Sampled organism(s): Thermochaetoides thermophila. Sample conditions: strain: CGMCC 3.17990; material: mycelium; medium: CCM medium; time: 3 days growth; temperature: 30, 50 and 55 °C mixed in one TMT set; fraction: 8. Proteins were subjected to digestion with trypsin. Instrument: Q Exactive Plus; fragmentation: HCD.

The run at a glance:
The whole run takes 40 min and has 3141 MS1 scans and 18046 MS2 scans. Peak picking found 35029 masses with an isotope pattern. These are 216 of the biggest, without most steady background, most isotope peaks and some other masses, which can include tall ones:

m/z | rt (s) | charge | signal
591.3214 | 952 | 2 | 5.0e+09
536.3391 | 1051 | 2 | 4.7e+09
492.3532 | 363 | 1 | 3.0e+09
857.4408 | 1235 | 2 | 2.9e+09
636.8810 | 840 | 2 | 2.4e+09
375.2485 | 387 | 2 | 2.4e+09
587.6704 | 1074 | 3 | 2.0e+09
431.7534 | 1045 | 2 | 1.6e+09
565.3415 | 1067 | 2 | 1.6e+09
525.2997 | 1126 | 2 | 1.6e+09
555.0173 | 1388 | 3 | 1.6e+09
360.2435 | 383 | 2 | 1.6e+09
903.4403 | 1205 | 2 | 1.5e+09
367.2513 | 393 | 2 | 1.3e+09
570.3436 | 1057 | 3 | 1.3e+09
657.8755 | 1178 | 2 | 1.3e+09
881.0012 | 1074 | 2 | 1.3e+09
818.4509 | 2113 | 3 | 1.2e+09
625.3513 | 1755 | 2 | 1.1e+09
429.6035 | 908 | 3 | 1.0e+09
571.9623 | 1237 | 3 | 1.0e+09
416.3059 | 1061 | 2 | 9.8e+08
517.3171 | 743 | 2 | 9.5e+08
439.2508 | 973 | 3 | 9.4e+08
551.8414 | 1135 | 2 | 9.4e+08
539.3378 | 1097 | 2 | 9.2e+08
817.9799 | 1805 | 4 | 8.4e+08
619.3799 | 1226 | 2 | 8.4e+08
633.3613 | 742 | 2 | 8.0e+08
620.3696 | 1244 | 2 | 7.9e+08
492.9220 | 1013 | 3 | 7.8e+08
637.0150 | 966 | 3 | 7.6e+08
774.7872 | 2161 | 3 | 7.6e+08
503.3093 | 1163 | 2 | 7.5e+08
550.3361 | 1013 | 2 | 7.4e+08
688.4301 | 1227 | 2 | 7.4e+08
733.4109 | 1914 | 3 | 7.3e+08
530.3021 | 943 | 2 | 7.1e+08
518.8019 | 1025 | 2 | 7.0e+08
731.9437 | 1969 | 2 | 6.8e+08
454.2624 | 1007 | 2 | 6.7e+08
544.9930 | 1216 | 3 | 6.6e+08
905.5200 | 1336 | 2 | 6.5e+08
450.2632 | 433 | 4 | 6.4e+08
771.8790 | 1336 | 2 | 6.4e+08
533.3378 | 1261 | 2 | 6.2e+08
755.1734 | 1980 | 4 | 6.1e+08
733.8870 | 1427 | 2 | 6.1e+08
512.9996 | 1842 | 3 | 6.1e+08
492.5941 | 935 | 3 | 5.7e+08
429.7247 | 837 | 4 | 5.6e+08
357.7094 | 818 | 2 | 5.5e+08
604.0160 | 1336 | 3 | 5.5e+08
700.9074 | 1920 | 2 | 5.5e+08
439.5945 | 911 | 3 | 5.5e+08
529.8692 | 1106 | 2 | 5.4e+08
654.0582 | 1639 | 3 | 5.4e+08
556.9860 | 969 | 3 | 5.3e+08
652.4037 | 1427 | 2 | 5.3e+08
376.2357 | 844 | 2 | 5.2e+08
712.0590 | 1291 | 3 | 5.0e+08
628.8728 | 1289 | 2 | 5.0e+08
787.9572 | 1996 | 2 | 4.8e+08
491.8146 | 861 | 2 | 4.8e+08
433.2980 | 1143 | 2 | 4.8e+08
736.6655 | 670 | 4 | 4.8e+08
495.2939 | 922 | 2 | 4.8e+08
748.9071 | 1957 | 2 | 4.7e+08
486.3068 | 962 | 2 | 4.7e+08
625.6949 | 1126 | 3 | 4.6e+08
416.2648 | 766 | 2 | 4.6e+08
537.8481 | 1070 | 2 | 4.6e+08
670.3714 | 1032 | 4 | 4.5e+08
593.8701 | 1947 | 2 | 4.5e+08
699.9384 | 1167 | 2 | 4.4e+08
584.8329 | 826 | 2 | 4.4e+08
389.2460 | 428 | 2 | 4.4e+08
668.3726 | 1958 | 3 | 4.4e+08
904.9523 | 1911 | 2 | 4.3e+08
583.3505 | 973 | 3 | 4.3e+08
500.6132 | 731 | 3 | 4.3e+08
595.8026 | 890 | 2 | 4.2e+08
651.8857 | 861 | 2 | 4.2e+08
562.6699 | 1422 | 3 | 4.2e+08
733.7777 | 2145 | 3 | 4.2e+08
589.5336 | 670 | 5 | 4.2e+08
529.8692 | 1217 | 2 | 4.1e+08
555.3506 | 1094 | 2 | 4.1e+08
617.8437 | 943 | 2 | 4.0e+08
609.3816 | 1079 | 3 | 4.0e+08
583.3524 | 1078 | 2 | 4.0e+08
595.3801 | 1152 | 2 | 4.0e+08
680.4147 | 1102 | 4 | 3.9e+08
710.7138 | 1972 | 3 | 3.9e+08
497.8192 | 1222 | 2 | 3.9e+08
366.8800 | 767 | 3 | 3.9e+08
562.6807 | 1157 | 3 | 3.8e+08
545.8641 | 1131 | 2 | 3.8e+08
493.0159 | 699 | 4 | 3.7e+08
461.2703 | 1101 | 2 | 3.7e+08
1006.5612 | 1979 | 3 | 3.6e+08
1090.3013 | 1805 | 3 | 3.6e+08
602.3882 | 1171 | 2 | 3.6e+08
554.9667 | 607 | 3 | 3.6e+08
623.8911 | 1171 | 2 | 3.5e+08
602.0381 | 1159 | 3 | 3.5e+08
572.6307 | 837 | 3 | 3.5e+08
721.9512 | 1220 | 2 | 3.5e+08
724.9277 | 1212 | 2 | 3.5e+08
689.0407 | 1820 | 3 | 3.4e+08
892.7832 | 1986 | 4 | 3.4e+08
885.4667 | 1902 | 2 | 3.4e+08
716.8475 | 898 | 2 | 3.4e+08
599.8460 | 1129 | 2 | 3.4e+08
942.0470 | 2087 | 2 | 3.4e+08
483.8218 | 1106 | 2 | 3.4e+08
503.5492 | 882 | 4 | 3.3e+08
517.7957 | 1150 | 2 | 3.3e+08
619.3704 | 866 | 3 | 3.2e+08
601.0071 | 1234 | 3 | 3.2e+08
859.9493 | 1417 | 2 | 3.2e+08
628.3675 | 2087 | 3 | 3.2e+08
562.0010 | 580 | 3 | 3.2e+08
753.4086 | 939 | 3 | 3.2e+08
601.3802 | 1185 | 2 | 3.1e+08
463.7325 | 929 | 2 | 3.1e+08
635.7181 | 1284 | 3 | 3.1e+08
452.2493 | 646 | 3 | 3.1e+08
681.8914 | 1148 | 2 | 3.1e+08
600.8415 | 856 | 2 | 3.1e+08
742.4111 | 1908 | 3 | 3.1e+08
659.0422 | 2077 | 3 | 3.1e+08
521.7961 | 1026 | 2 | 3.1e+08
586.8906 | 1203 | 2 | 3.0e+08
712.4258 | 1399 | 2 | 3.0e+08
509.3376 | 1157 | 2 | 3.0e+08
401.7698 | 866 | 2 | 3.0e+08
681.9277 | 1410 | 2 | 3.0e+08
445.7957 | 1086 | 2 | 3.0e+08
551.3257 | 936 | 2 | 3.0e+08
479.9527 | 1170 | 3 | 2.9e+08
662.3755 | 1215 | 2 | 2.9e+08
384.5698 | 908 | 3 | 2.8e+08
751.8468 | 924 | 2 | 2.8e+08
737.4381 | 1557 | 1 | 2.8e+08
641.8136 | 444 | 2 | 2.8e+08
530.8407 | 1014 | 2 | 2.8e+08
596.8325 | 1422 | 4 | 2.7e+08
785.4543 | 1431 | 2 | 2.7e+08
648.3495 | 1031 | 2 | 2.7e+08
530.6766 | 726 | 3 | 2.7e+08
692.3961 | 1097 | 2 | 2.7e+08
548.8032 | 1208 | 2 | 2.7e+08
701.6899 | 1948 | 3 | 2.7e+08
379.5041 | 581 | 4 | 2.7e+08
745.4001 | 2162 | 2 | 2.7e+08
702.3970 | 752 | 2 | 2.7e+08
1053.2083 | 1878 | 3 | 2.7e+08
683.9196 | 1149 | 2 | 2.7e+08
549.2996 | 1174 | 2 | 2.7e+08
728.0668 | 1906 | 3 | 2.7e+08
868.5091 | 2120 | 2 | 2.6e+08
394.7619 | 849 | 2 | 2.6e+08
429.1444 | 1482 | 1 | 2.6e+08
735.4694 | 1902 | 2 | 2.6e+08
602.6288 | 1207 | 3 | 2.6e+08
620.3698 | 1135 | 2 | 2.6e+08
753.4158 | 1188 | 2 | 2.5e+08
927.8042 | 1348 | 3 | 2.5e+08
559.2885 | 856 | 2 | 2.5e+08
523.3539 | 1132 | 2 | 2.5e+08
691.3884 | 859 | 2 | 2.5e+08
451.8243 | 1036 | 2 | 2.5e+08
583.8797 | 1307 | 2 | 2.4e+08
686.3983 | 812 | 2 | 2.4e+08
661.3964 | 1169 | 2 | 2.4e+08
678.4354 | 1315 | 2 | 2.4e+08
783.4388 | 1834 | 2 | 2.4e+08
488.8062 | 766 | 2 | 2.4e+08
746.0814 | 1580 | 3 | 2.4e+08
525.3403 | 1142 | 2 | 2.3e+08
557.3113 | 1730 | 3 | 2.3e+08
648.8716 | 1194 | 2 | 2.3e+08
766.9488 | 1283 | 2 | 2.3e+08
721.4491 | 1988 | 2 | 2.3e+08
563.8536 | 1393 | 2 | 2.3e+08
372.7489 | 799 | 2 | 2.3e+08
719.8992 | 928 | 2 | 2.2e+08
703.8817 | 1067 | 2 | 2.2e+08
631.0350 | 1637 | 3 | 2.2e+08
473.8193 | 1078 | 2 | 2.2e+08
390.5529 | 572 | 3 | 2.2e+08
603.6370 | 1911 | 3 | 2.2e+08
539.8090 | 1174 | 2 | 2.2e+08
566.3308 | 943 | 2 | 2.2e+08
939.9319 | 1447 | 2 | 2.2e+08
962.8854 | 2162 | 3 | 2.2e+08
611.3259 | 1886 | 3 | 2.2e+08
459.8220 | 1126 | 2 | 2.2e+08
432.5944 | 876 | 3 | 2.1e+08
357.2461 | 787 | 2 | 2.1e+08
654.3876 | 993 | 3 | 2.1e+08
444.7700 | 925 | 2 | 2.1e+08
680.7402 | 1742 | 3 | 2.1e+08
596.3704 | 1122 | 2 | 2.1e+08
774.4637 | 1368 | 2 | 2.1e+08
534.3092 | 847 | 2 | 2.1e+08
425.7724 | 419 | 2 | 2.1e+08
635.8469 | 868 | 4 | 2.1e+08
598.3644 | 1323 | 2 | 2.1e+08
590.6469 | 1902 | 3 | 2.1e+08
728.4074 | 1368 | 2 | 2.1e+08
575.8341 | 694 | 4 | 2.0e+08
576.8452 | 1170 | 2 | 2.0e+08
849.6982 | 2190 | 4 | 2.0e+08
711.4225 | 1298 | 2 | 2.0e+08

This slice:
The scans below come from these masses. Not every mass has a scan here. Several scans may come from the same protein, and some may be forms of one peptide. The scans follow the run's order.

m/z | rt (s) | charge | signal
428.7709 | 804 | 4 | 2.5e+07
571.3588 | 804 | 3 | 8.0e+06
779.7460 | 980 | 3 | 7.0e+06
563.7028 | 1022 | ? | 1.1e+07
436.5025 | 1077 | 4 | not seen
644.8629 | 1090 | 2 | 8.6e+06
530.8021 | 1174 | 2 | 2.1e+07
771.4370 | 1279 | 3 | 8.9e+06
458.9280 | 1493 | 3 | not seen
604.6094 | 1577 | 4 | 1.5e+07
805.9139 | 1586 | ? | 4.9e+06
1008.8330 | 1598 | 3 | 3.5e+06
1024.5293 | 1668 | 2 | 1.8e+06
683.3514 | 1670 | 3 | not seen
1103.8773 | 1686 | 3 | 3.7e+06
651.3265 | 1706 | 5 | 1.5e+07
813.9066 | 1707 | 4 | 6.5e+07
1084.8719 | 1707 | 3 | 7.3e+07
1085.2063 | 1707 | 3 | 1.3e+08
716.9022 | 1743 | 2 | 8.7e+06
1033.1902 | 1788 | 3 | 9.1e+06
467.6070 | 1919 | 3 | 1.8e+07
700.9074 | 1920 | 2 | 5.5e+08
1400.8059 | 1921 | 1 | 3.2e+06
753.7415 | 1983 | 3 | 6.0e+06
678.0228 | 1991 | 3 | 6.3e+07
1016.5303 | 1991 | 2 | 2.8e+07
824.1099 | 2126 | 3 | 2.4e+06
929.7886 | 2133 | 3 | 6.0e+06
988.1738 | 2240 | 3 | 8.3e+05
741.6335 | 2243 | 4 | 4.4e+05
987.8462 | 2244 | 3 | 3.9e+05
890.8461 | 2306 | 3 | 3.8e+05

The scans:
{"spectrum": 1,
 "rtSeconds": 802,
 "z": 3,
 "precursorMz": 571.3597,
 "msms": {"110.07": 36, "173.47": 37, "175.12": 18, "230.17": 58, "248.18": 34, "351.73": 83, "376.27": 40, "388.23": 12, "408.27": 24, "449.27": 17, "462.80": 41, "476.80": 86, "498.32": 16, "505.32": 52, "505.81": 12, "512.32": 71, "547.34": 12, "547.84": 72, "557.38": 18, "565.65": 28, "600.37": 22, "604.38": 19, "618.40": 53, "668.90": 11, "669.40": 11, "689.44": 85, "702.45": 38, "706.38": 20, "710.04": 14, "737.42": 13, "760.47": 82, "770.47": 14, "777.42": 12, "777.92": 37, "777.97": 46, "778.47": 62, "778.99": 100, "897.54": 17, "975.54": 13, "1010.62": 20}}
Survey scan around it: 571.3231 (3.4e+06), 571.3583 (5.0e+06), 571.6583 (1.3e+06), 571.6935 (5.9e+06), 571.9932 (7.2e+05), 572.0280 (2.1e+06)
Best match: (+229.16)-K(+229.16)DLHAAIEK(+229.16)
Certainty: confident
From: 26S proteasome regulatory subunit rpn5-like protein (CTHT_0014020, G0S1L4, Chaetomium thermophilum)
Explained peaks: 110.07 imm H, 230.17 whole tag, 351.73 b2^2, 376.27 y1, 408.27 b3^2, 449.27 y6^2, 476.80 b4^2, 505.32 y2, 505.81 y7^2, 512.32 b5^2, 547.84 b6^2, 604.38 b7^2, 618.40 y3, 668.90 b8^2, 669.40 b8^2 M+1, 689.44 y4, 702.45 b2, 760.47 y5, 897.54 y6, 1010.62 y7

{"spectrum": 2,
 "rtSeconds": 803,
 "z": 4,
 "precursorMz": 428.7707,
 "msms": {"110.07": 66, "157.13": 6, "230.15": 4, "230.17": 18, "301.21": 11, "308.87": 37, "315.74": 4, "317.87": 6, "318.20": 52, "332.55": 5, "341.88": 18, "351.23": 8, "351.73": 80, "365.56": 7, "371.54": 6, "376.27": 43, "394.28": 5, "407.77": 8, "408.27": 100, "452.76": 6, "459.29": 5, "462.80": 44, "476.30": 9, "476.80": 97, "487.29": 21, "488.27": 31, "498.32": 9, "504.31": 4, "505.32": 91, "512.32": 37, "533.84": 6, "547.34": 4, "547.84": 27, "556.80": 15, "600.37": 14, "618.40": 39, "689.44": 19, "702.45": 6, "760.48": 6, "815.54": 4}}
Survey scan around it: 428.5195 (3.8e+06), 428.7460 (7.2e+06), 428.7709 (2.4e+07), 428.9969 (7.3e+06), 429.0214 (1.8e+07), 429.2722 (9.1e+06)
Same neutral mass as scan 1, in a different charge state and at about the same time. The peaks in common include scan 1's b4^2, b5^2, b6^2, y1, y2, y3, y4 and y5.
Best match: (+229.16)-K(+229.16)DLHAAIEK(+229.16)
Certainty: confident
From: 26S proteasome regulatory subunit rpn5-like protein (CTHT_0014020, G0S1L4, Chaetomium thermophilum)
Explained peaks: 110.07 imm H, 230.17 whole tag, 318.20 b4^3, 341.88 b5^3, 351.73 b2^2, 365.56 b6^3, 376.27 y1, 408.27 b3^2, 476.80 b4^2, 505.32 y2, 512.32 b5^2, 547.84 b6^2, 618.40 y3, 689.44 y4, 702.45 b2, 760.48 y5, 815.54 b3

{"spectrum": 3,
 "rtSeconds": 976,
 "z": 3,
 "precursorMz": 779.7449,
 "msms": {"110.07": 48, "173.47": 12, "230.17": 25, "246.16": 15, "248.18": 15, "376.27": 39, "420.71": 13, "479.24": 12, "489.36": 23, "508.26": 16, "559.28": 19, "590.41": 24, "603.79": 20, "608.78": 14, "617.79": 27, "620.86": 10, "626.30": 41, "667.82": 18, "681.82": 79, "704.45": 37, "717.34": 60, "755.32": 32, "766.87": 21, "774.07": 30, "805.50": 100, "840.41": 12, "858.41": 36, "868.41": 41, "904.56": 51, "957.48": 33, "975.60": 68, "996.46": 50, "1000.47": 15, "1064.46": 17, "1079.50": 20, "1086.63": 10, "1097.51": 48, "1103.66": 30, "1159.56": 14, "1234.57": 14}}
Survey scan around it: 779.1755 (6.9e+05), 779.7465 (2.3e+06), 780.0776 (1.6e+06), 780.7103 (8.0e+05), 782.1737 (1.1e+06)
Best match: (+229.16)-YDC(+57.02)SIQTHQAVTNTLK(+229.16)
Certainty: confident
From: Small ribosomal subunit protein bS6m (CTHT_0072210, G0SFU9, Chaetomium thermophilum)
Explained peaks: 110.07 imm H, 230.17 whole tag, 376.27 y1, 489.36 y2, 508.26 b2, 590.41 y3, 608.78 b8-18^2, 617.79 b8^2, 620.86 y9^2, 681.82 b9^2, 704.45 y4, 717.34 b10^2, 755.32 b4, 766.87 b11^2, 774.07 parent-17^3, 805.50 y5, 840.41 a5, 868.41 b5, 904.56 y6, 975.60 y7, 996.46 b6, 1079.50 b7-18, 1086.63 y8-17, 1097.51 b7, 1103.66 y8, 1234.57 b8

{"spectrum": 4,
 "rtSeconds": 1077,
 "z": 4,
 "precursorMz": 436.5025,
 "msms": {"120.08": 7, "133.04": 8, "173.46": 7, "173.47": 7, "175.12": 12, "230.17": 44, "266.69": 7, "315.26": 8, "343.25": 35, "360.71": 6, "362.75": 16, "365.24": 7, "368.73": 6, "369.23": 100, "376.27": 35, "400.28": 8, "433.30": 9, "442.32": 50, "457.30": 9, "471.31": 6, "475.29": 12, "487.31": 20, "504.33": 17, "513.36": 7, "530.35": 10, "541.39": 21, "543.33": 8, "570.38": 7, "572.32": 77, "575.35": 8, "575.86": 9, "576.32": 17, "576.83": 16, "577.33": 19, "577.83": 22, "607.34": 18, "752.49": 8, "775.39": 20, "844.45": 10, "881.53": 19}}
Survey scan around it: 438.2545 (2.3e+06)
Best match: no peptide assigned

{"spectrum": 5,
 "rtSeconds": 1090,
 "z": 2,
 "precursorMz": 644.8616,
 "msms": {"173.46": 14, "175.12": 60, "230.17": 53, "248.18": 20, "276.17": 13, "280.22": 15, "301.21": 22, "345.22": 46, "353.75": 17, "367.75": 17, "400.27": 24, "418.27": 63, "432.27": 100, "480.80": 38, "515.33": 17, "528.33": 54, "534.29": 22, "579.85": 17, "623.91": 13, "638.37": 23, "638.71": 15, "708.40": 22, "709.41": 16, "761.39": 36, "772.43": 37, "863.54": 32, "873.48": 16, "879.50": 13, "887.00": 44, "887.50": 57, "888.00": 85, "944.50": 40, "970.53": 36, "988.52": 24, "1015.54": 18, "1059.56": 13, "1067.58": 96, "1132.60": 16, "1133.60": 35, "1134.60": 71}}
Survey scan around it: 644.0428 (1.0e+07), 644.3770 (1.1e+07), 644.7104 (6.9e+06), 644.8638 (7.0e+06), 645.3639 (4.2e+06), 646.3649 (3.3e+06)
Best match: (+229.16)-AVQPFGDAVR
Certainty: confident
From: nitric oxide dioxygenase (CTHT_0019520, G0S336, Chaetomium thermophilum)
Explained peaks: 175.12 y1, 230.17 whole tag, 301.21 b1, 345.22 y3, 400.27 b2, 528.33 b3, 761.39 y7, 944.50 b7, 988.52 y9, 1015.54 b8
Further peaks fit a co-eluting peptide: (+229.16)-K(+229.16)FEPPTQEQVLR, charge 3, m/z 644.04; its peaks: 515.33 y4, 772.43 y6, 863.54 b3, 970.53 y8, 1067.58 y9

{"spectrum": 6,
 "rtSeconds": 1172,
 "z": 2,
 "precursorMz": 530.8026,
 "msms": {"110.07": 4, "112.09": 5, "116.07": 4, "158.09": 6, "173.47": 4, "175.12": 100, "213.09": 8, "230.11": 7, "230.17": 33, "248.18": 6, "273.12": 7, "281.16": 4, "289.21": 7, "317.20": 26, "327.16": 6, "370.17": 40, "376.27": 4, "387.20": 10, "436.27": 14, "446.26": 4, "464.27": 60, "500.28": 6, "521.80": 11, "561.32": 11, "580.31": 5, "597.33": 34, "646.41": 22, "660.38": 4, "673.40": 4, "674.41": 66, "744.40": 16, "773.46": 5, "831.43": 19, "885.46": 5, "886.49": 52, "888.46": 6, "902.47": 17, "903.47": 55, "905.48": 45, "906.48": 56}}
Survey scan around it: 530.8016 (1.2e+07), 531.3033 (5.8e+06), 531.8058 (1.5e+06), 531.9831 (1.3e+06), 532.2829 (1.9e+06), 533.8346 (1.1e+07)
Best match: (+229.16)-SFPLPDR
Certainty: confident
From: Vacuolar protein sorting-associated protein 74 (CTHT_0017380, G0S2I8, Chaetomium thermophilum)
Explained peaks: 112.09 imm R-17, 158.09 y1-17, 175.12 y1, 213.09 int(PD), 230.17 whole tag, 273.12 y2-17, 289.21 a1, 317.20 b1, 370.17 y3-17, 387.20 y3, 436.27 a2, 446.26 b2-18, 464.27 b2, 500.28 y4, 521.80 parent-18^2, 561.32 b3, 580.31 y5-17, 597.33 y5, 646.41 a4, 674.41 b4, 744.40 y6, 886.49 b6

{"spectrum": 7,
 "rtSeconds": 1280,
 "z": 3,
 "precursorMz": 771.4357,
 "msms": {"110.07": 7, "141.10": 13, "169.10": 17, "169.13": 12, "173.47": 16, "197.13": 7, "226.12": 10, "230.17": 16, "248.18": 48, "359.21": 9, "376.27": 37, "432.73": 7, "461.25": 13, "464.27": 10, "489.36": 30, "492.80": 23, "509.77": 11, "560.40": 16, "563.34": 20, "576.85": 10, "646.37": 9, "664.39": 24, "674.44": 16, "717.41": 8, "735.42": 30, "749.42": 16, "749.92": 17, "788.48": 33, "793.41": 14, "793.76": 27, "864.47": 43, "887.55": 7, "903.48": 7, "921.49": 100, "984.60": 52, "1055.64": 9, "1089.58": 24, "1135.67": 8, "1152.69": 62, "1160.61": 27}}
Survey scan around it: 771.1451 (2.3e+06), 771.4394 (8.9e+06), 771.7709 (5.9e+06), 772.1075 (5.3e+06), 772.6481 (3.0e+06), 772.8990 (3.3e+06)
Best match: (+229.16)-AYVTAEGPAAPAPVNNALK(+229.16)
Certainty: confident
From: Putative short-chain protein (CTHT_0010790, G0S0P8, Chaetomium thermophilum)
Explained peaks: 141.10 int(PA-28), 169.10 int(PA), 169.13 int(PV-28), 197.13 int(PV), 226.12 int(GPA), 230.17 whole tag, 376.27 y1, 464.27 b2, 489.36 y2, 492.80 y7^2, 560.40 y3, 563.34 b3, 576.85 y9^2, 646.37 b4-18, 664.39 b4, 674.44 y4, 717.41 b5-18, 735.42 b5, 788.48 y5, 864.47 b6, 887.55 y6, 903.48 b7-18, 921.49 b7, 984.60 y7, 1055.64 y8, 1089.58 b9, 1135.67 y9-17, 1152.69 y9, 1160.61 b10

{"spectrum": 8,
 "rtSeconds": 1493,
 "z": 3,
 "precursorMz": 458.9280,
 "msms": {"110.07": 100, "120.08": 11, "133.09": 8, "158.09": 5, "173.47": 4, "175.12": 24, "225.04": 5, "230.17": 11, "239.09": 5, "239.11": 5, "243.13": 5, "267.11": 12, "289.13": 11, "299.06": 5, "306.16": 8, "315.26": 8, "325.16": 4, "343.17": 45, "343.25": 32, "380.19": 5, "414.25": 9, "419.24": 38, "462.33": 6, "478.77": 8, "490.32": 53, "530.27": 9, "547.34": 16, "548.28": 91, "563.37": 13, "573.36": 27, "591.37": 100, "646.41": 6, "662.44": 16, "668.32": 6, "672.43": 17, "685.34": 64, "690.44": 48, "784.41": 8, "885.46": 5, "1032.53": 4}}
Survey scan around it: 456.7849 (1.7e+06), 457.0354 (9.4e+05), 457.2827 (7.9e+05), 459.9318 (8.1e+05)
Best match: (+229.16)-LFTVHELMR
Certainty: confident
From: 26S proteasome regulatory subunit rpn5-like protein (CTHT_0014020, G0S1L4, Chaetomium thermophilum)
Explained peaks: 110.07 imm H, 120.08 imm F, 158.09 y1-17, 175.12 y1, 230.17 whole tag, 239.11 int(HE-28), 243.13 int(EL), 267.11 int(HE), 289.13 y2-17, 306.16 y2, 315.26 a1, 343.17 y5^2, 343.25 b1, 380.19 int(HEL), 414.25 b5^2, 419.24 y3, 462.33 a2, 478.77 b6^2, 490.32 b2, 530.27 y4-18, 548.28 y4, 563.37 a3, 573.36 b3-18, 591.37 b3, 662.44 a4, 668.32 y5-17, 672.43 b4-18, 685.34 y5, 690.44 b4, 784.41 y6, 885.46 y7, 1032.53 y8

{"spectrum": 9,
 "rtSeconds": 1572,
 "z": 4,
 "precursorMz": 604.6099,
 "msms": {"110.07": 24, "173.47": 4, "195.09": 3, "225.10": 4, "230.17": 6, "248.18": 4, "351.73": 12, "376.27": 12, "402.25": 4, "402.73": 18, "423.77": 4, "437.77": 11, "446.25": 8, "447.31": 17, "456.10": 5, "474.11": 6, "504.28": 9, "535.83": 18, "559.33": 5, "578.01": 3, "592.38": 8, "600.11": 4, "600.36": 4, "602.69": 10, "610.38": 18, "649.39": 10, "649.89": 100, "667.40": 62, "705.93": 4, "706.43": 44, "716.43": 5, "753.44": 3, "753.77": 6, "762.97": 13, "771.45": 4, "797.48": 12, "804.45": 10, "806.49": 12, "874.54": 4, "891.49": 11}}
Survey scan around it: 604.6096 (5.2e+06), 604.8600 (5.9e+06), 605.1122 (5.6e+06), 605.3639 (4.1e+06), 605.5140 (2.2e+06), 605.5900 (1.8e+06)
Best match: (+229.16)-K(+229.16)DTAPVIDLLSHGYAK(+229.16)
Certainty: confident
From: Large ribosomal subunit protein uL15 (CTHT_0067510, G0SGT6, Chaetomium thermophilum)
Explained peaks: 110.07 imm H, 195.09 int(HG), 225.10 int(SH), 230.17 whole tag, 351.73 b2^2, 376.27 y1, 402.25 b3^2, 402.73 y5^2, 437.77 b4^2, 446.25 y6^2, 447.31 y2, 535.83 b6^2, 559.33 y8^2, 592.38 b7^2, 600.11 parent-18^4, 600.36 parent-17^4, 602.69 b13^3, 610.38 y3, 649.39 y4-18, 649.89 b8^2, 667.40 y4, 706.43 b9^2, 762.97 b10^2, 771.45 y12^2, 797.48 b11-18^2, 804.45 y5, 806.49 b11^2, 874.54 b4, 891.49 y6

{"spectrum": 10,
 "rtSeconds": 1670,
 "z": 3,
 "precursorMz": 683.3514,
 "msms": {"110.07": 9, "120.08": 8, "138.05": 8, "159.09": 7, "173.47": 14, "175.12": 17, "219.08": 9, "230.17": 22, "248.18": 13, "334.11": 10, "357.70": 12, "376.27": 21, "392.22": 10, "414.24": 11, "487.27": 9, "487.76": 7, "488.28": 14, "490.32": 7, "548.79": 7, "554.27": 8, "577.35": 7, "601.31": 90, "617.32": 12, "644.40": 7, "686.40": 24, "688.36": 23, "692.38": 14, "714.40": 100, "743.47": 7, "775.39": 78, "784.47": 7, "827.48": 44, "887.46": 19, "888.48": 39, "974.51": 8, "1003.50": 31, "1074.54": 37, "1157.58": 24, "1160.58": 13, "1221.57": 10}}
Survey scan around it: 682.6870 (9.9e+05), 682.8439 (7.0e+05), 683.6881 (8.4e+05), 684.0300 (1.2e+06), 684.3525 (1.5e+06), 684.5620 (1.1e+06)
Best match: (+229.16)-EGANILM(+15.99)ADISAEALER
Certainty: confident
From: Putative short-chain protein (CTHT_0010790, G0S0P8, Chaetomium thermophilum)
Explained peaks: 175.12 y1, 219.08 int(M(+15.99)A), 230.17 whole tag, 334.11 int(M(+15.99)AD), 487.27 b3, 488.28 y4, 601.31 b4, 617.32 y5, 686.40 a5, 688.36 y6, 714.40 b5, 775.39 y7, 827.48 b6, 888.48 y8, 974.51 b7, 1003.50 y9, 1074.54 y10, 1157.58 y11-64, 1160.58 b9, 1221.57 y11

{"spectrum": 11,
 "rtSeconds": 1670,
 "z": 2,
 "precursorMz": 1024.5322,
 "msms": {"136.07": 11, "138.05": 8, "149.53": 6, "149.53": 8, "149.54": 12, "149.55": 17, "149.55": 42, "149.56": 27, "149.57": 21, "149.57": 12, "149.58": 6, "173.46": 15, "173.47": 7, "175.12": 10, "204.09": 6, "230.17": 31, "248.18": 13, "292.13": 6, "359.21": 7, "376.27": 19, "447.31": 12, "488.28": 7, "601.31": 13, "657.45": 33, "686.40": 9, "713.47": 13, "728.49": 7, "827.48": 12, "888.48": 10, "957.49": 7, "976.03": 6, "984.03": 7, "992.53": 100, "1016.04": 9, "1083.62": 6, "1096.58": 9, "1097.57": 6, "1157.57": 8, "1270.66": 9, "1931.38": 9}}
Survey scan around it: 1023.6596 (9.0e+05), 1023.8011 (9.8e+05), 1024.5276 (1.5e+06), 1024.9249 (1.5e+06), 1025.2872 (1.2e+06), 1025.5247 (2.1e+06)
Same neutral mass as scan 10, at another charge and at about the same time. Shared peaks include that scan's b4, b6, y1, y4 and y8.
Best match: (+229.16)-EGANILM(+15.99)ADISAEALER
Certainty: fairly confident
From: Putative short-chain protein (CTHT_0010790, G0S0P8, Chaetomium thermophilum)
Explained peaks: 175.12 y1, 230.17 whole tag, 359.21 b1, 488.28 y4, 601.31 b4, 827.48 b6, 888.48 y8, 957.49 b7-17, 992.53 parent-64^2, 1096.58 b9-64, 1157.57 y11-64, 1270.66 y12-64

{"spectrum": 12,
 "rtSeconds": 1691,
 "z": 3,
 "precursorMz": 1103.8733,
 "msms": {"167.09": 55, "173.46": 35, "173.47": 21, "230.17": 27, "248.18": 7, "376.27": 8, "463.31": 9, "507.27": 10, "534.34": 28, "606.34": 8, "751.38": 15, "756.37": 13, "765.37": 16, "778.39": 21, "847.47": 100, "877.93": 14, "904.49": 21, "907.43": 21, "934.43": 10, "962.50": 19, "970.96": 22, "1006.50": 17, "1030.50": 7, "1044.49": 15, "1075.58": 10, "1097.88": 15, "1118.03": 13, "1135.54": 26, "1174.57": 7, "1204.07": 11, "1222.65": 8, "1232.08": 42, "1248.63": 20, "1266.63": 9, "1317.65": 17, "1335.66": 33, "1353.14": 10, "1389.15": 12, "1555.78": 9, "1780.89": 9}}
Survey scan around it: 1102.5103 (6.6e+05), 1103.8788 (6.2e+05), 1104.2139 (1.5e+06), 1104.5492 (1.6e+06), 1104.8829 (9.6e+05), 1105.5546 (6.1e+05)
Best match: (+229.16)-YNVGDEVELSH(+57.02)PQGEFFLDPTDASK(+229.16)
Certainty: fairly confident
From: nitric oxide dioxygenase (CTHT_0019520, G0S336, Chaetomium thermophilum)
Explained peaks: 230.17 whole tag, 376.27 y1, 463.31 y2, 507.27 b2, 534.34 y3, 606.34 b3, 756.37 b11-18^2, 765.37 b11^2, 778.39 b5, 847.47 y6, 877.93 b13^2, 907.43 b6, 962.50 y7, 970.96 b15^2, 1006.50 b7, 1044.49 b16^2, 1075.58 y8, 1097.88 parent-18^3, 1118.03 b17^2, 1135.54 b8, 1174.57 b18^2, 1222.65 y9, 1232.08 b19^2, 1248.63 b9, 1266.63 y20^2, 1317.65 b10-18, 1335.66 b10, 1555.78 y12, 1780.89 y14

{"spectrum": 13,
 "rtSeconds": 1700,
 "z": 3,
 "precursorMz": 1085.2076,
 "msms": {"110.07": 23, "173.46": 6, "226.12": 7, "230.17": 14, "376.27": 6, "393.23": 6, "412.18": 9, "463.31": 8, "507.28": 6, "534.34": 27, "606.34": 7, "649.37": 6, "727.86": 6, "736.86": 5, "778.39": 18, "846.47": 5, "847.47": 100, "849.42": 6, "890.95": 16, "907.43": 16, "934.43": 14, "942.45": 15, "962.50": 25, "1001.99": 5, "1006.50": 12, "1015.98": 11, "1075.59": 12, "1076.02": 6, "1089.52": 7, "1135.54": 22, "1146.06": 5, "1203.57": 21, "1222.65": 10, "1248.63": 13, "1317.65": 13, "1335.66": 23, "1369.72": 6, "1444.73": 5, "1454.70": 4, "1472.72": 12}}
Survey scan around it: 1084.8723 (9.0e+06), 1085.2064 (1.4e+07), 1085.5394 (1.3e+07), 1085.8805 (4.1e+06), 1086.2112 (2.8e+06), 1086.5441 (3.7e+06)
Best match: (+229.16)-YNVGDEVELSHPQGEFFLDPTDASK(+229.16) as its M+1 isotope
Certainty: confident
From: nitric oxide dioxygenase (CTHT_0019520, G0S336, Chaetomium thermophilum)
Explained peaks: 110.07 imm H, 226.12 int(PQ), 230.17 whole tag, 376.27 y1, 393.23 b1, 412.18 int(PQGE), 463.31 y2, 507.28 b2, 534.34 y3, 606.34 b3, 649.37 y4, 727.86 b11-18^2, 736.86 b11^2, 778.39 b5, 847.47 y6, 849.42 b13^2, 890.95 y14^2, 907.43 b6, 942.45 b15^2, 962.50 y7, 1006.50 b7, 1015.98 b16^2, 1075.59 y8, 1089.52 b17^2, 1135.54 b8, 1146.06 b18^2, 1203.57 b19^2, 1222.65 y9, 1248.63 b9, 1317.65 b10-18, 1335.66 b10, 1369.72 y10, 1444.73 a11, 1454.70 b11-18, 1472.72 b11

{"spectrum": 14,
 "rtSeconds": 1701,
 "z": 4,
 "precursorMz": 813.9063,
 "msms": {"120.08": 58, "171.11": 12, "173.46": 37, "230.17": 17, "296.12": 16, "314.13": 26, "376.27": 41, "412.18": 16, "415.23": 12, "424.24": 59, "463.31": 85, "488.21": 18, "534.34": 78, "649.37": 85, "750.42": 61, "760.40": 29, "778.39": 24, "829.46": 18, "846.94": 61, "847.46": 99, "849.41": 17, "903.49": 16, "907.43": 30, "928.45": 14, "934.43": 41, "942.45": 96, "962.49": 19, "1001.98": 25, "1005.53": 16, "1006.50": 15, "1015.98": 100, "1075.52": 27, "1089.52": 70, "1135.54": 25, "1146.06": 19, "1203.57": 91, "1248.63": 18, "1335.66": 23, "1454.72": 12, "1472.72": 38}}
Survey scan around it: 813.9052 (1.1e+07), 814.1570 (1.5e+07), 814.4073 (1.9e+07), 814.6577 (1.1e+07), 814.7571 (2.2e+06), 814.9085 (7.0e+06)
Relative to scan 12, the neutral mass is about 57.00 Da lighter. Recurring here: that scan's b8, b9, b10, y1, y2, y3, y6 and y7. Moved by the same mass, divided by the ion's charge: that scan's b15^2 to 942.45, b16^2 to 1015.98, b17^2 to 1089.52, b18^2 to 1146.06, b19^2 to 1203.57.
Best match: (+229.16)-YNVGDEVELSHPQGEFFLDPTDASK(+229.16)
Certainty: confident
From: nitric oxide dioxygenase (CTHT_0019520, G0S336, Chaetomium thermophilum)
Explained peaks: 120.08 imm F, 230.17 whole tag, 296.12 int(DPT-18), 314.13 int(DPT), 376.27 y1, 412.18 int(PQGE), 415.23 y6-18^2, 424.24 y6^2, 463.31 y2, 534.34 y3, 649.37 y4, 750.42 y5, 778.39 b5, 829.46 y6-18, 847.46 y6, 907.43 b6, 942.45 b15^2, 962.49 y7, 1006.50 b7, 1015.98 b16^2, 1089.52 b17^2, 1135.54 b8, 1146.06 b18^2, 1203.57 b19^2, 1248.63 b9, 1335.66 b10, 1454.72 b11-18, 1472.72 b11

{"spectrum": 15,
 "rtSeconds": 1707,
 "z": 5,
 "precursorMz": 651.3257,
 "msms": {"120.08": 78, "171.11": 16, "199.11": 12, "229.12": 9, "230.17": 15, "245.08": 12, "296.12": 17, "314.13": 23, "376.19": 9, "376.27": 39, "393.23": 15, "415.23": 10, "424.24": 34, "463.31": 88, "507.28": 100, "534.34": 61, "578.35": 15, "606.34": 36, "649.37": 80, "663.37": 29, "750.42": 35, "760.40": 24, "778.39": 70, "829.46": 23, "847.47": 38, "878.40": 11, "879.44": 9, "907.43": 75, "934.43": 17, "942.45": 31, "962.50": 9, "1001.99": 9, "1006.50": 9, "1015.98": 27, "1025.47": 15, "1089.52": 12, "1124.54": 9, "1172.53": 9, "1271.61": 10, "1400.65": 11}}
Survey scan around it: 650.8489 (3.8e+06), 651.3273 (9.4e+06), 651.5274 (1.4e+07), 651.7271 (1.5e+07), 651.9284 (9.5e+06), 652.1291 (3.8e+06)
Same neutral mass as scan 14, in a different charge state and at about the same time. The peaks in common include that scan's y1, y2, y3, y4, y5, y6, y6^2 and y7.
Best match: (+229.16)-YNVGDEVELSHPQGEFFLDPTDASK(+229.16)
Certainty: confident
From: nitric oxide dioxygenase (CTHT_0019520, G0S336, Chaetomium thermophilum)
Explained peaks: 120.08 imm F, 171.11 int(PT-28), 199.11 int(PT), 229.12 int(EV), 230.17 whole tag, 245.08 int(DE), 296.12 int(DPT-18), 314.13 int(DPT), 376.19 int(FLD), 376.27 y1, 393.23 b1, 415.23 y6-18^2, 424.24 y6^2, 463.31 y2, 507.28 b2, 534.34 y3, 578.35 a3, 606.34 b3, 649.37 y4, 663.37 b4, 750.42 y5, 778.39 b5, 829.46 y6-18, 847.47 y6, 879.44 a6, 907.43 b6, 942.45 b15^2, 962.50 y7, 1006.50 b7, 1015.98 b16^2, 1089.52 b17^2

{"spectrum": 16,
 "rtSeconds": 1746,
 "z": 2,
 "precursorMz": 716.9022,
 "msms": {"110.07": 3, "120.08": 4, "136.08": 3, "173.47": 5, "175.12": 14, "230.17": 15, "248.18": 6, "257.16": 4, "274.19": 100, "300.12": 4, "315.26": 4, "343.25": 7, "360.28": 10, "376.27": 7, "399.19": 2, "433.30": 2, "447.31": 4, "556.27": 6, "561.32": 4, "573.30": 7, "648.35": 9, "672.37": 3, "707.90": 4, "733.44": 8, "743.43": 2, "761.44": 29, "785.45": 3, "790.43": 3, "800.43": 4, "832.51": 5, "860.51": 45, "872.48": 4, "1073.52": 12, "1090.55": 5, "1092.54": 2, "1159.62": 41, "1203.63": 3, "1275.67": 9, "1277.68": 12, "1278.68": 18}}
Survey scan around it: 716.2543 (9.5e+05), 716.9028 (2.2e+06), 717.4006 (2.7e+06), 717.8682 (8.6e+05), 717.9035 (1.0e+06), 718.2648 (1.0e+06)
Best match: (+229.16)-LW(+31.99)SLVPSDVR
Certainty: fairly confident
From: Large ribosomal subunit protein uL15 (CTHT_0067510, G0SGT6, Chaetomium thermophilum)
Explained peaks: 175.12 y1, 230.17 whole tag, 257.16 y2-17, 274.19 y2, 300.12 int(PSD), 315.26 a1, 343.25 b1, 399.19 int(VPSD), 556.27 y5-17, 561.32 b2, 573.30 y5, 648.35 b3, 672.37 y6, 707.90 parent-18^2, 733.44 a4, 743.43 b4-18, 761.44 b4, 785.45 y7, 832.51 a5, 860.51 b5, 872.48 y8, 1073.52 y9-17, 1090.55 y9, 1159.62 b8

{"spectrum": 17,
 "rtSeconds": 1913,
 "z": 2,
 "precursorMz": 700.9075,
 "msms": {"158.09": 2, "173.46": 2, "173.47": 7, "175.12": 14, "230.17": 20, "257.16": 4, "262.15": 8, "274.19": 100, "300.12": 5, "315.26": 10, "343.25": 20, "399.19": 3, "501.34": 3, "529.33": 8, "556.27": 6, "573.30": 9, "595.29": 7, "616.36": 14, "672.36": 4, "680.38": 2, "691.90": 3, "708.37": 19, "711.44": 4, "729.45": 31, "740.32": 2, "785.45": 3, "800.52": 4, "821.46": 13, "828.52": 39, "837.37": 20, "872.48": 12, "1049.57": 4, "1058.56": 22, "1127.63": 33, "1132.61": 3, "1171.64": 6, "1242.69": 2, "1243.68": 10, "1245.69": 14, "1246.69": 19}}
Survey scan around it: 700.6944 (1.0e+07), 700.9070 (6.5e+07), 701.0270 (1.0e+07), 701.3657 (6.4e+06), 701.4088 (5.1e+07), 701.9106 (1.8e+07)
Relative to scan 16, the neutral mass is about 31.99 Da lighter. The peaks in common include scan 16's b1, y1, y2, y5, y6, y7 and y8. Moved by the same mass: that scan's b2 to 529.33, b3 to 616.36, b4 to 729.45, b5 to 828.52, b8 to 1127.63.
Best match: (+229.16)-LWSLVPSDVR
Certainty: confident
From: Large ribosomal subunit protein uL15 (CTHT_0067510, G0SGT6, Chaetomium thermophilum)
Explained peaks: 158.09 y1-17, 175.12 y1, 230.17 whole tag, 257.16 y2-17, 274.19 y2, 300.12 int(PSD), 315.26 a1, 343.25 b1, 399.19 int(VPSD), 501.34 a2, 529.33 b2, 556.27 y5-17, 573.30 y5, 616.36 b3, 672.36 y6, 691.90 parent-18^2, 711.44 b4-18, 729.45 b4, 785.45 y7, 800.52 a5, 828.52 b5, 872.48 y8, 1058.56 y9, 1127.63 b8

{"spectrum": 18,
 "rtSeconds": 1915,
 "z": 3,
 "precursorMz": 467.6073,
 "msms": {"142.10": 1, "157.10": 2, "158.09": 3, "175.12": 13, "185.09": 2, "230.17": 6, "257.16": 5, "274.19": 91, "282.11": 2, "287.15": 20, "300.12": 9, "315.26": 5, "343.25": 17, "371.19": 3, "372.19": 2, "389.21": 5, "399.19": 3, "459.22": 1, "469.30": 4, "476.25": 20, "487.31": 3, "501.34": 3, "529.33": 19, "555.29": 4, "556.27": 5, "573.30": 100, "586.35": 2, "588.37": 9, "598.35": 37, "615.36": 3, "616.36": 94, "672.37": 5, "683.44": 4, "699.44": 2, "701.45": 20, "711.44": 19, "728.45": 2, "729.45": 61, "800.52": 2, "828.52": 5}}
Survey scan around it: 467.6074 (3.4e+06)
The same neutral mass as scan 17, in a different charge state and at about the same time. Shared peaks include scan 17's b2, b3, b4, b5, y1, y2, y5 and y6.
Best match: (+229.16)-LWSLVPSDVR
Certainty: confident
From: Large ribosomal subunit protein uL15 (CTHT_0067510, G0SGT6, Chaetomium thermophilum)
Explained peaks: 157.10 int(PS-28), 158.09 y1-17, 175.12 y1, 185.09 int(PS), 230.17 whole tag, 257.16 y2-17, 274.19 y2, 282.11 int(PSD-18), 287.15 y5^2, 300.12 int(PSD), 315.26 a1, 343.25 b1, 372.19 y3-17, 389.21 y3, 399.19 int(VPSD), 459.22 y4-17, 476.25 y4, 501.34 a2, 529.33 b2, 555.29 y5-18, 556.27 y5-17, 573.30 y5, 588.37 a3, 598.35 b3-18, 616.36 b3, 672.37 y6, 701.45 a4, 711.44 b4-18, 729.45 b4, 800.52 a5, 828.52 b5

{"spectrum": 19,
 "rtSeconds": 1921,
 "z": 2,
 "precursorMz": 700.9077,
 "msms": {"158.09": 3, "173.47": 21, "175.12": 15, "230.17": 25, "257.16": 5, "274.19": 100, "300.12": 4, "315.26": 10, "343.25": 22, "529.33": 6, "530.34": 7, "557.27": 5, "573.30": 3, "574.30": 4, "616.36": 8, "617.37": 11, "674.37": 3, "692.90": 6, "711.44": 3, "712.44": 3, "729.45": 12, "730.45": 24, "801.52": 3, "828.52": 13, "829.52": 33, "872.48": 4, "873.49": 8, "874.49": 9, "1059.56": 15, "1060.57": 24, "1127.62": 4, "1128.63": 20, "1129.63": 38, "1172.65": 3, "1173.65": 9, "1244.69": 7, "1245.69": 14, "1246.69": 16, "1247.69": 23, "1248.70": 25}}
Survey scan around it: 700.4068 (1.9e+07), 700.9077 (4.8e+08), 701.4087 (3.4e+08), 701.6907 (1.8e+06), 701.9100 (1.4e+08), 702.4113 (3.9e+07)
Same precursor as scan 17 and at about the same time. The peaks in common include that scan's b3, b4, b5, b8, y1, y2, y5 and y8.
Best match: (+229.16)-LWSLVPSDVR
Certainty: confident
From: Large ribosomal subunit protein uL15 (CTHT_0067510, G0SGT6, Chaetomium thermophilum)
Explained peaks: 158.09 y1-17, 175.12 y1, 230.17 whole tag, 257.16 y2-17, 274.19 y2, 300.12 int(PSD), 315.26 a1, 343.25 b1, 529.33 b2, 573.30 y5, 616.36 b3, 711.44 b4-18, 729.45 b4, 828.52 b5, 872.48 y8, 1127.62 b8

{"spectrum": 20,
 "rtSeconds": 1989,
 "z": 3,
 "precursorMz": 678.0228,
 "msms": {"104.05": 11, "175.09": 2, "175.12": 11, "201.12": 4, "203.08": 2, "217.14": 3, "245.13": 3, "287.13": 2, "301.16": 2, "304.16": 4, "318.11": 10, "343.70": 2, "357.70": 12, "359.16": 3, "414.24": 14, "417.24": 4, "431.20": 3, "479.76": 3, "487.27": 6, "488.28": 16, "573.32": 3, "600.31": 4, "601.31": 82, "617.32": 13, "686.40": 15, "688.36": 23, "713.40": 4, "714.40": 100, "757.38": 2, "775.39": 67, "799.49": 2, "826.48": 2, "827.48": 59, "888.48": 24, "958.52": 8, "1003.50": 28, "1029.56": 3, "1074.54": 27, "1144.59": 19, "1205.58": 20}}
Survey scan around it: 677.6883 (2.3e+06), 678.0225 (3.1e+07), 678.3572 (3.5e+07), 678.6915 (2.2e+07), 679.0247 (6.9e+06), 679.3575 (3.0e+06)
Relative to scan 10, the neutral mass is about 15.99 Da lighter. The peaks in common include scan 10's y1, y4, y5, y6, y7, y8, y9 and y10. Shifted by that mass: scan 10's b7 to 958.52, b9 to 1144.59, y11 to 1205.58.
Best match: (+229.16)-EGANILMADISAEALER
Certainty: confident
From: Putative short-chain protein (CTHT_0010790, G0S0P8, Chaetomium thermophilum)
Explained peaks: 104.05 imm M, 175.09 int(MA-28), 175.12 y1, 201.12 int(IS), 203.08 int(MA), 217.14 int(LM-28), 245.13 int(LM), 287.13 y2-17, 304.16 y2, 318.11 int(MAD), 359.16 int(SAEA), 417.24 y3, 431.20 int(LMAD), 487.27 b3, 488.28 y4, 573.32 a4, 601.31 b4, 617.32 y5, 686.40 a5, 688.36 y6, 714.40 b5, 757.38 y7-18, 775.39 y7, 799.49 a6, 827.48 b6, 888.48 y8, 958.52 b7, 1003.50 y9, 1029.56 b8, 1074.54 y10, 1144.59 b9, 1205.58 y11

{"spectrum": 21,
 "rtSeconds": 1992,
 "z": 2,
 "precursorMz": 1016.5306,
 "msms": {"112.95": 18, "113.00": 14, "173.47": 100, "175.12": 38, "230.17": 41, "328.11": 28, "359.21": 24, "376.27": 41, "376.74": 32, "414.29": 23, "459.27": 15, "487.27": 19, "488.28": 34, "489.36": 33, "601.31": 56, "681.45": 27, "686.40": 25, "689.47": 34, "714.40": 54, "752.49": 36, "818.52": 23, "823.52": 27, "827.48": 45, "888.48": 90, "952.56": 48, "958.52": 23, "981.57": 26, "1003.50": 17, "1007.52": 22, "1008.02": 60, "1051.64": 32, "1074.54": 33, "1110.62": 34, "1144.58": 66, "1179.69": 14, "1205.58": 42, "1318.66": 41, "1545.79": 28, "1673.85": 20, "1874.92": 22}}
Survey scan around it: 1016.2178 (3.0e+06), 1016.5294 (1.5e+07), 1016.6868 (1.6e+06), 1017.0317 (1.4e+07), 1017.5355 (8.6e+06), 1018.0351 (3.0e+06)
The same neutral mass as scan 20, in a different charge state and at about the same time. The peaks in common include that scan's b7, b9, y1, y4, y8, y9, y10 and y11.
Best match: (+229.16)-EGANILMADISAEALER
Certainty: confident
From: Putative short-chain protein (CTHT_0010790, G0S0P8, Chaetomium thermophilum)
Explained peaks: 175.12 y1, 230.17 whole tag, 359.21 b1, 459.27 a3, 487.27 b3, 488.28 y4, 601.31 b4, 686.40 a5, 714.40 b5, 827.48 b6, 888.48 y8, 958.52 b7, 1003.50 y9, 1007.52 parent-18^2, 1008.02 parent-17^2, 1074.54 y10, 1144.58 b9, 1205.58 y11, 1318.66 y12, 1545.79 y14, 1673.85 y16

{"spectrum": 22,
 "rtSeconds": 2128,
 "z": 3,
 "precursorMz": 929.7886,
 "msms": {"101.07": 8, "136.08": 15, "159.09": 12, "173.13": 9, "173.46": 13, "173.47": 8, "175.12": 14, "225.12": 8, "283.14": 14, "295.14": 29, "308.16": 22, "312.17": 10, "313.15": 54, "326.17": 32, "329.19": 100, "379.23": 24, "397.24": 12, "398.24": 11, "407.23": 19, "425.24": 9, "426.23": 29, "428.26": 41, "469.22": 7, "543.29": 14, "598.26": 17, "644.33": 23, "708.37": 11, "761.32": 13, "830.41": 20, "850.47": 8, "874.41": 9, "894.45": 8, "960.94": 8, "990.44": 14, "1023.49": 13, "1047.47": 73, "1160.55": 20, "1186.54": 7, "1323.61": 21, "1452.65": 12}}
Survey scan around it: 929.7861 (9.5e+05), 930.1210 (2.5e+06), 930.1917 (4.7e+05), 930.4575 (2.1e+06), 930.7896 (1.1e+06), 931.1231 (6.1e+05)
Best match: none found

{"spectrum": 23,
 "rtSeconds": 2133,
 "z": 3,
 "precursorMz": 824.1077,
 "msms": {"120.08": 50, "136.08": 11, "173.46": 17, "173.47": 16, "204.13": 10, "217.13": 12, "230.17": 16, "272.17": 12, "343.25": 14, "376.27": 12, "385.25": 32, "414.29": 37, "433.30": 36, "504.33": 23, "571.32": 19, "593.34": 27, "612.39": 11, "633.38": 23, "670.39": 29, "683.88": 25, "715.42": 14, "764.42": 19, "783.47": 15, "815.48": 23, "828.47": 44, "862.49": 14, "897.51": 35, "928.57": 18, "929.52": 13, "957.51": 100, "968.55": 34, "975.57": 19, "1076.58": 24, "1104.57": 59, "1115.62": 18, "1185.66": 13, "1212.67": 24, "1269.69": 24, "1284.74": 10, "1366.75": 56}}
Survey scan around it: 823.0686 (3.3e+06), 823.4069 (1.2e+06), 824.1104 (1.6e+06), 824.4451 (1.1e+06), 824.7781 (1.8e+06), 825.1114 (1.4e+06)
Best match: (+229.16)-IAPTTDEFPGPFANLVADLPR
Certainty: confident
From: C3H1-type domain-containing protein (CTHT_0018920, G0S2Y3, Chaetomium thermophilum)
Explained peaks: 120.08 imm F, 230.17 whole tag, 272.17 y2, 343.25 b1, 385.25 y3, 414.29 b2, 571.32 y5, 612.39 b4, 670.39 y6, 683.88 y13^2, 783.47 y7, 828.47 b6, 897.51 y8, 929.52 a7, 957.51 b7, 968.55 y9, 1076.58 a8, 1104.57 b8, 1115.62 y10, 1212.67 y11, 1269.69 y12, 1366.75 y13

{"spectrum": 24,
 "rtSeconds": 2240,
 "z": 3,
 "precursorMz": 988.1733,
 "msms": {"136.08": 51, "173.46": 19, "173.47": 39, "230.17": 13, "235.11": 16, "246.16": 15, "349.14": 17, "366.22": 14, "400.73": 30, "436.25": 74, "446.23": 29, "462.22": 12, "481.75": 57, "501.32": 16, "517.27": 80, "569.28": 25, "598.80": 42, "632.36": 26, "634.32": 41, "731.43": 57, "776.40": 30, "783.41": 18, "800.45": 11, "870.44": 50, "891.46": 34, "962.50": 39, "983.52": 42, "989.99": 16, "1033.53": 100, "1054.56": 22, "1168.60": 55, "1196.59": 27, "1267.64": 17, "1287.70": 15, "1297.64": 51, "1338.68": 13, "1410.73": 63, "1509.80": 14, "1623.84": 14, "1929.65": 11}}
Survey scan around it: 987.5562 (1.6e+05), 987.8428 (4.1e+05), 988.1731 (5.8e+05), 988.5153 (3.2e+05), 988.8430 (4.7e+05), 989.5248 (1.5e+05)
Best match: (+229.16)-TVAMVC(+57.02)AAYAANVLENALSTLGHEAR as its M+1 isotope
Certainty: confident
From: Vacuolar protein sorting-associated protein 74 (CTHT_0017380, G0S2I8, Chaetomium thermophilum)
Explained peaks: 136.08 imm Y, 230.17 whole tag, 235.11 int(AY), 246.16 y2, 501.32 b3, 569.28 y5, 632.36 b4, 731.43 b5, 783.41 y7, 870.44 y8, 891.46 b6, 962.50 b7, 983.52 y9, 1033.53 b8, 1054.56 y10, 1168.60 y11, 1196.59 b9, 1267.64 b10, 1297.64 y12, 1338.68 b11, 1410.73 y13, 1509.80 y14, 1623.84 y15

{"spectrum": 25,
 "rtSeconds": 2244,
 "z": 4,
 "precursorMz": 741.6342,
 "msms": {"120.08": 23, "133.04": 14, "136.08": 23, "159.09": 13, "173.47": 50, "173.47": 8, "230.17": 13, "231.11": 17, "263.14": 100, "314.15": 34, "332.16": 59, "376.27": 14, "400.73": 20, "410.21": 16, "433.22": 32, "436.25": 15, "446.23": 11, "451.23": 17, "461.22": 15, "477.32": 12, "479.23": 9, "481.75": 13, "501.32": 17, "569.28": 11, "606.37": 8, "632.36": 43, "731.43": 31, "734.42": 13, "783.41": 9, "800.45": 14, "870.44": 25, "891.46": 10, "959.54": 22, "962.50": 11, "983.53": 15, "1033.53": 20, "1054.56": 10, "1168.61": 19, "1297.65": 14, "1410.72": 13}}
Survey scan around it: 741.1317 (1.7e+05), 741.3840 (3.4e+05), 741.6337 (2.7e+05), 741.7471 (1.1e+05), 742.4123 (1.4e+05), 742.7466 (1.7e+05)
Best match: (+229.16)-TVAMVC(+57.02)AAYAANVLENALSTLGHEAR as its M+2 isotope
Certainty: confident
From: Vacuolar protein sorting-associated protein 74 (CTHT_0017380, G0S2I8, Chaetomium thermophilum)
Explained peaks: 133.04 imm C(cam), 136.08 imm Y, 230.17 whole tag, 433.22 y12^3, 501.32 b3, 569.28 y5, 632.36 b4, 731.43 b5, 783.41 y7, 870.44 y8, 891.46 b6, 962.50 b7, 983.53 y9, 1033.53 b8, 1054.56 y10, 1168.61 y11, 1297.65 y12, 1410.72 y13

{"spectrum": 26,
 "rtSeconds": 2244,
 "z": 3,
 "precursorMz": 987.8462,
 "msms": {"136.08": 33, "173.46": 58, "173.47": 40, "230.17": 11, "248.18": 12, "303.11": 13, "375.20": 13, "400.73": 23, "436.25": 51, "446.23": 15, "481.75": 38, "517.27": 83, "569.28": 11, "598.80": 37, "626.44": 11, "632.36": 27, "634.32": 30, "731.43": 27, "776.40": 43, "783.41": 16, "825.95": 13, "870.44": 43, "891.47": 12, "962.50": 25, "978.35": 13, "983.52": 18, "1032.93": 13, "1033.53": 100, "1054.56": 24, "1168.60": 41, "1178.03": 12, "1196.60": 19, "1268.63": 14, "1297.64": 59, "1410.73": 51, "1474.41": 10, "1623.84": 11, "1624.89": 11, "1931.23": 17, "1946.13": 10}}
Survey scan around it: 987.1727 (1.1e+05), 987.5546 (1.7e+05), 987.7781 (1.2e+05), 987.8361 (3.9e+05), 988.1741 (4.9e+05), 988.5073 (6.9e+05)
Best match: (+229.16)-TVAMVC(+57.02)AAYAANVLENALSTLGHEAR
Certainty: fairly confident
From: Vacuolar protein sorting-associated protein 74 (CTHT_0017380, G0S2I8, Chaetomium thermophilum)
Explained peaks: 136.08 imm Y, 230.17 whole tag, 303.11 int(C(+57.02)AA), 375.20 y3, 569.28 y5, 632.36 b4, 731.43 b5, 783.41 y7, 870.44 y8, 891.47 b6, 962.50 b7, 983.52 y9, 1033.53 b8, 1054.56 y10, 1168.60 y11, 1196.60 b9, 1297.64 y12, 1410.73 y13, 1623.84 y15

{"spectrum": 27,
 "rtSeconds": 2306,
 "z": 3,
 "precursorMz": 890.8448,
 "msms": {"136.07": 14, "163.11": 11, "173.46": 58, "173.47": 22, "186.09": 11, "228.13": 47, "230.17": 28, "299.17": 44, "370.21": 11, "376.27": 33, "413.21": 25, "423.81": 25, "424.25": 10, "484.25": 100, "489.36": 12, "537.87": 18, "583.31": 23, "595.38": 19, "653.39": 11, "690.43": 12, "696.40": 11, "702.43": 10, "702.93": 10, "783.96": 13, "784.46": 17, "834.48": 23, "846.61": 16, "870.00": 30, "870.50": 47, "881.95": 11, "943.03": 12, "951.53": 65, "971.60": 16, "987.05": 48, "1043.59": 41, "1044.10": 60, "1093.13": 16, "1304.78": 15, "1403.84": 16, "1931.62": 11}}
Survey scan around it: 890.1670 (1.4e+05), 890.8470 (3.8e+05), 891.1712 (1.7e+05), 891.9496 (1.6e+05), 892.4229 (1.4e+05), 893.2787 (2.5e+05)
Best match: (+229.16)-ANAVLAYATYVDDLDK(+229.16)LK(+229.16)
Certainty: confident
From: nitric oxide dioxygenase (CTHT_0019520, G0S336, Chaetomium thermophilum)
Explained peaks: 136.07 imm Y, 186.09 int(NA), 230.17 whole tag, 376.27 y1, 423.81 y3^2, 489.36 y2, 537.87 y5^2, 595.38 y6^2, 702.43 y8^2, 702.93 y8^2 M+1, 783.96 y9^2, 784.46 y9^2 M+1, 834.48 y10^2, 846.61 y3, 870.00 y11^2, 870.50 y11^2 M+1, 951.53 y12^2, 987.05 y13^2, 1043.59 y14^2, 1044.10 y14^2 M+1, 1093.13 y15^2, 1304.78 y7, 1403.84 y8

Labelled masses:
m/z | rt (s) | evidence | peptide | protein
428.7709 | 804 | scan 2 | (+229.16)-K(+229.16)DLHAAIEK(+229.16) | 26S proteasome regulatory subunit rpn5-like protein (G0S1L4)
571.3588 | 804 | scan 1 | (+229.16)-K(+229.16)DLHAAIEK(+229.16) | 26S proteasome regulatory subunit rpn5-like protein (G0S1L4)
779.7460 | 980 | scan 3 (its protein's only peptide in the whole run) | (+229.16)-YDC(+57.02)SIQTHQAVTNTLK(+229.16) | Small ribosomal subunit protein bS6m (G0SFU9) (rests on one peptide)
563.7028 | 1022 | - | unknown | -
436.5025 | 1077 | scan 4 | unknown | -
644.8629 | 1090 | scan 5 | (+229.16)-AVQPFGDAVR | nitric oxide dioxygenase (G0S336)
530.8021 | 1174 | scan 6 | (+229.16)-SFPLPDR | Vacuolar protein sorting-associated protein 74 (G0S2I8)
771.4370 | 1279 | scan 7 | (+229.16)-AYVTAEGPAAPAPVNNALK(+229.16) | Putative short-chain protein (G0S0P8)
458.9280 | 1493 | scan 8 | (+229.16)-LFTVHELMR | 26S proteasome regulatory subunit rpn5-like protein (G0S1L4)
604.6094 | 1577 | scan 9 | (+229.16)-K(+229.16)DTAPVIDLLSHGYAK(+229.16) | Large ribosomal subunit protein uL15 (G0SGT6)
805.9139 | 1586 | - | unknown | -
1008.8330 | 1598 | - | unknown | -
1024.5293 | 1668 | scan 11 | (+229.16)-EGANILM(+15.99)ADISAEALER | Putative short-chain protein (G0S0P8)
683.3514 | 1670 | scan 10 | (+229.16)-EGANILM(+15.99)ADISAEALER | Putative short-chain protein (G0S0P8)
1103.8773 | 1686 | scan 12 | (+229.16)-YNVGDEVELSH(+57.02)PQGEFFLDPTDASK(+229.16) | nitric oxide dioxygenase (G0S336)
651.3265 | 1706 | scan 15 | (+229.16)-YNVGDEVELSHPQGEFFLDPTDASK(+229.16) | nitric oxide dioxygenase (G0S336)
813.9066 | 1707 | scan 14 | (+229.16)-YNVGDEVELSHPQGEFFLDPTDASK(+229.16) | nitric oxide dioxygenase (G0S336)
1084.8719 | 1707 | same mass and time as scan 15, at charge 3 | (+229.16)-YNVGDEVELSHPQGEFFLDPTDASK(+229.16) | nitric oxide dioxygenase (G0S336)
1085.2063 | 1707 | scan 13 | (+229.16)-YNVGDEVELSHPQGEFFLDPTDASK(+229.16) as its M+1 isotope | nitric oxide dioxygenase (G0S336)
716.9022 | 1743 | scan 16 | (+229.16)-LW(+31.99)SLVPSDVR | Large ribosomal subunit protein uL15 (G0SGT6)
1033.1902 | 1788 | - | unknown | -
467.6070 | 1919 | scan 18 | (+229.16)-LWSLVPSDVR | Large ribosomal subunit protein uL15 (G0SGT6)
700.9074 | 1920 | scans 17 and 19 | (+229.16)-LWSLVPSDVR | Large ribosomal subunit protein uL15 (G0SGT6)
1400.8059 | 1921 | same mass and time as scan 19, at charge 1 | (+229.16)-LWSLVPSDVR | Large ribosomal subunit protein uL15 (G0SGT6)
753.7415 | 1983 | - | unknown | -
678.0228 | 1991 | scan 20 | (+229.16)-EGANILMADISAEALER | Putative short-chain protein (G0S0P8)
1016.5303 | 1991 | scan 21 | (+229.16)-EGANILMADISAEALER | Putative short-chain protein (G0S0P8)
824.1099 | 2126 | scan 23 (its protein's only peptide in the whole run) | (+229.16)-IAPTTDEFPGPFANLVADLPR | C3H1-type domain-containing protein (G0S2Y3) (rests on one peptide)
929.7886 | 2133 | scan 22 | unknown | -
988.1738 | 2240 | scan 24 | (+229.16)-TVAMVC(+57.02)AAYAANVLENALSTLGHEAR as its M+1 isotope | Vacuolar protein sorting-associated protein 74 (G0S2I8)
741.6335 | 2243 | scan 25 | (+229.16)-TVAMVC(+57.02)AAYAANVLENALSTLGHEAR as its M+2 isotope | Vacuolar protein sorting-associated protein 74 (G0S2I8)
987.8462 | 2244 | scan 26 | (+229.16)-TVAMVC(+57.02)AAYAANVLENALSTLGHEAR | Vacuolar protein sorting-associated protein 74 (G0S2I8)
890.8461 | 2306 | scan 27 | (+229.16)-ANAVLAYATYVDDLDK(+229.16)LK(+229.16) | nitric oxide dioxygenase (G0S336)

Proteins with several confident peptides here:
- Scans 1, 2 and 8: 2 peptides of 26S proteasome regulatory subunit rpn5-like protein (CTHT_0014020, G0S1L4, Chaetomium thermophilum). These scans cover residues 29-37 and 330-338 of its 493 residues.
- Scans 5, 12, 13, 14, 15 and 27: 3 peptides of nitric oxide dioxygenase (CTHT_0019520, G0S336, Chaetomium thermophilum). These scans cover residues 61-78, 249-273 and 318-327 of its 421 residues.
- Scans 6, 24, 25 and 26: 2 peptides of Vacuolar protein sorting-associated protein 74 (CTHT_0017380, G0S2I8, Chaetomium thermophilum). These scans cover residues 126-132 and 258-283 of its 350 residues.
- Scans 7, 10, 11, 20 and 21: 2 peptides of Putative short-chain protein (CTHT_0010790, G0S0P8, Chaetomium thermophilum). These scans cover residues 33-49 and 262-280 of its 285 residues.
- Scans 9, 16, 17, 18 and 19: 2 peptides of Large ribosomal subunit protein uL15 (CTHT_0067510, G0SGT6, Chaetomium thermophilum). These scans cover residues 93-102 and 111-126 of its 164 residues.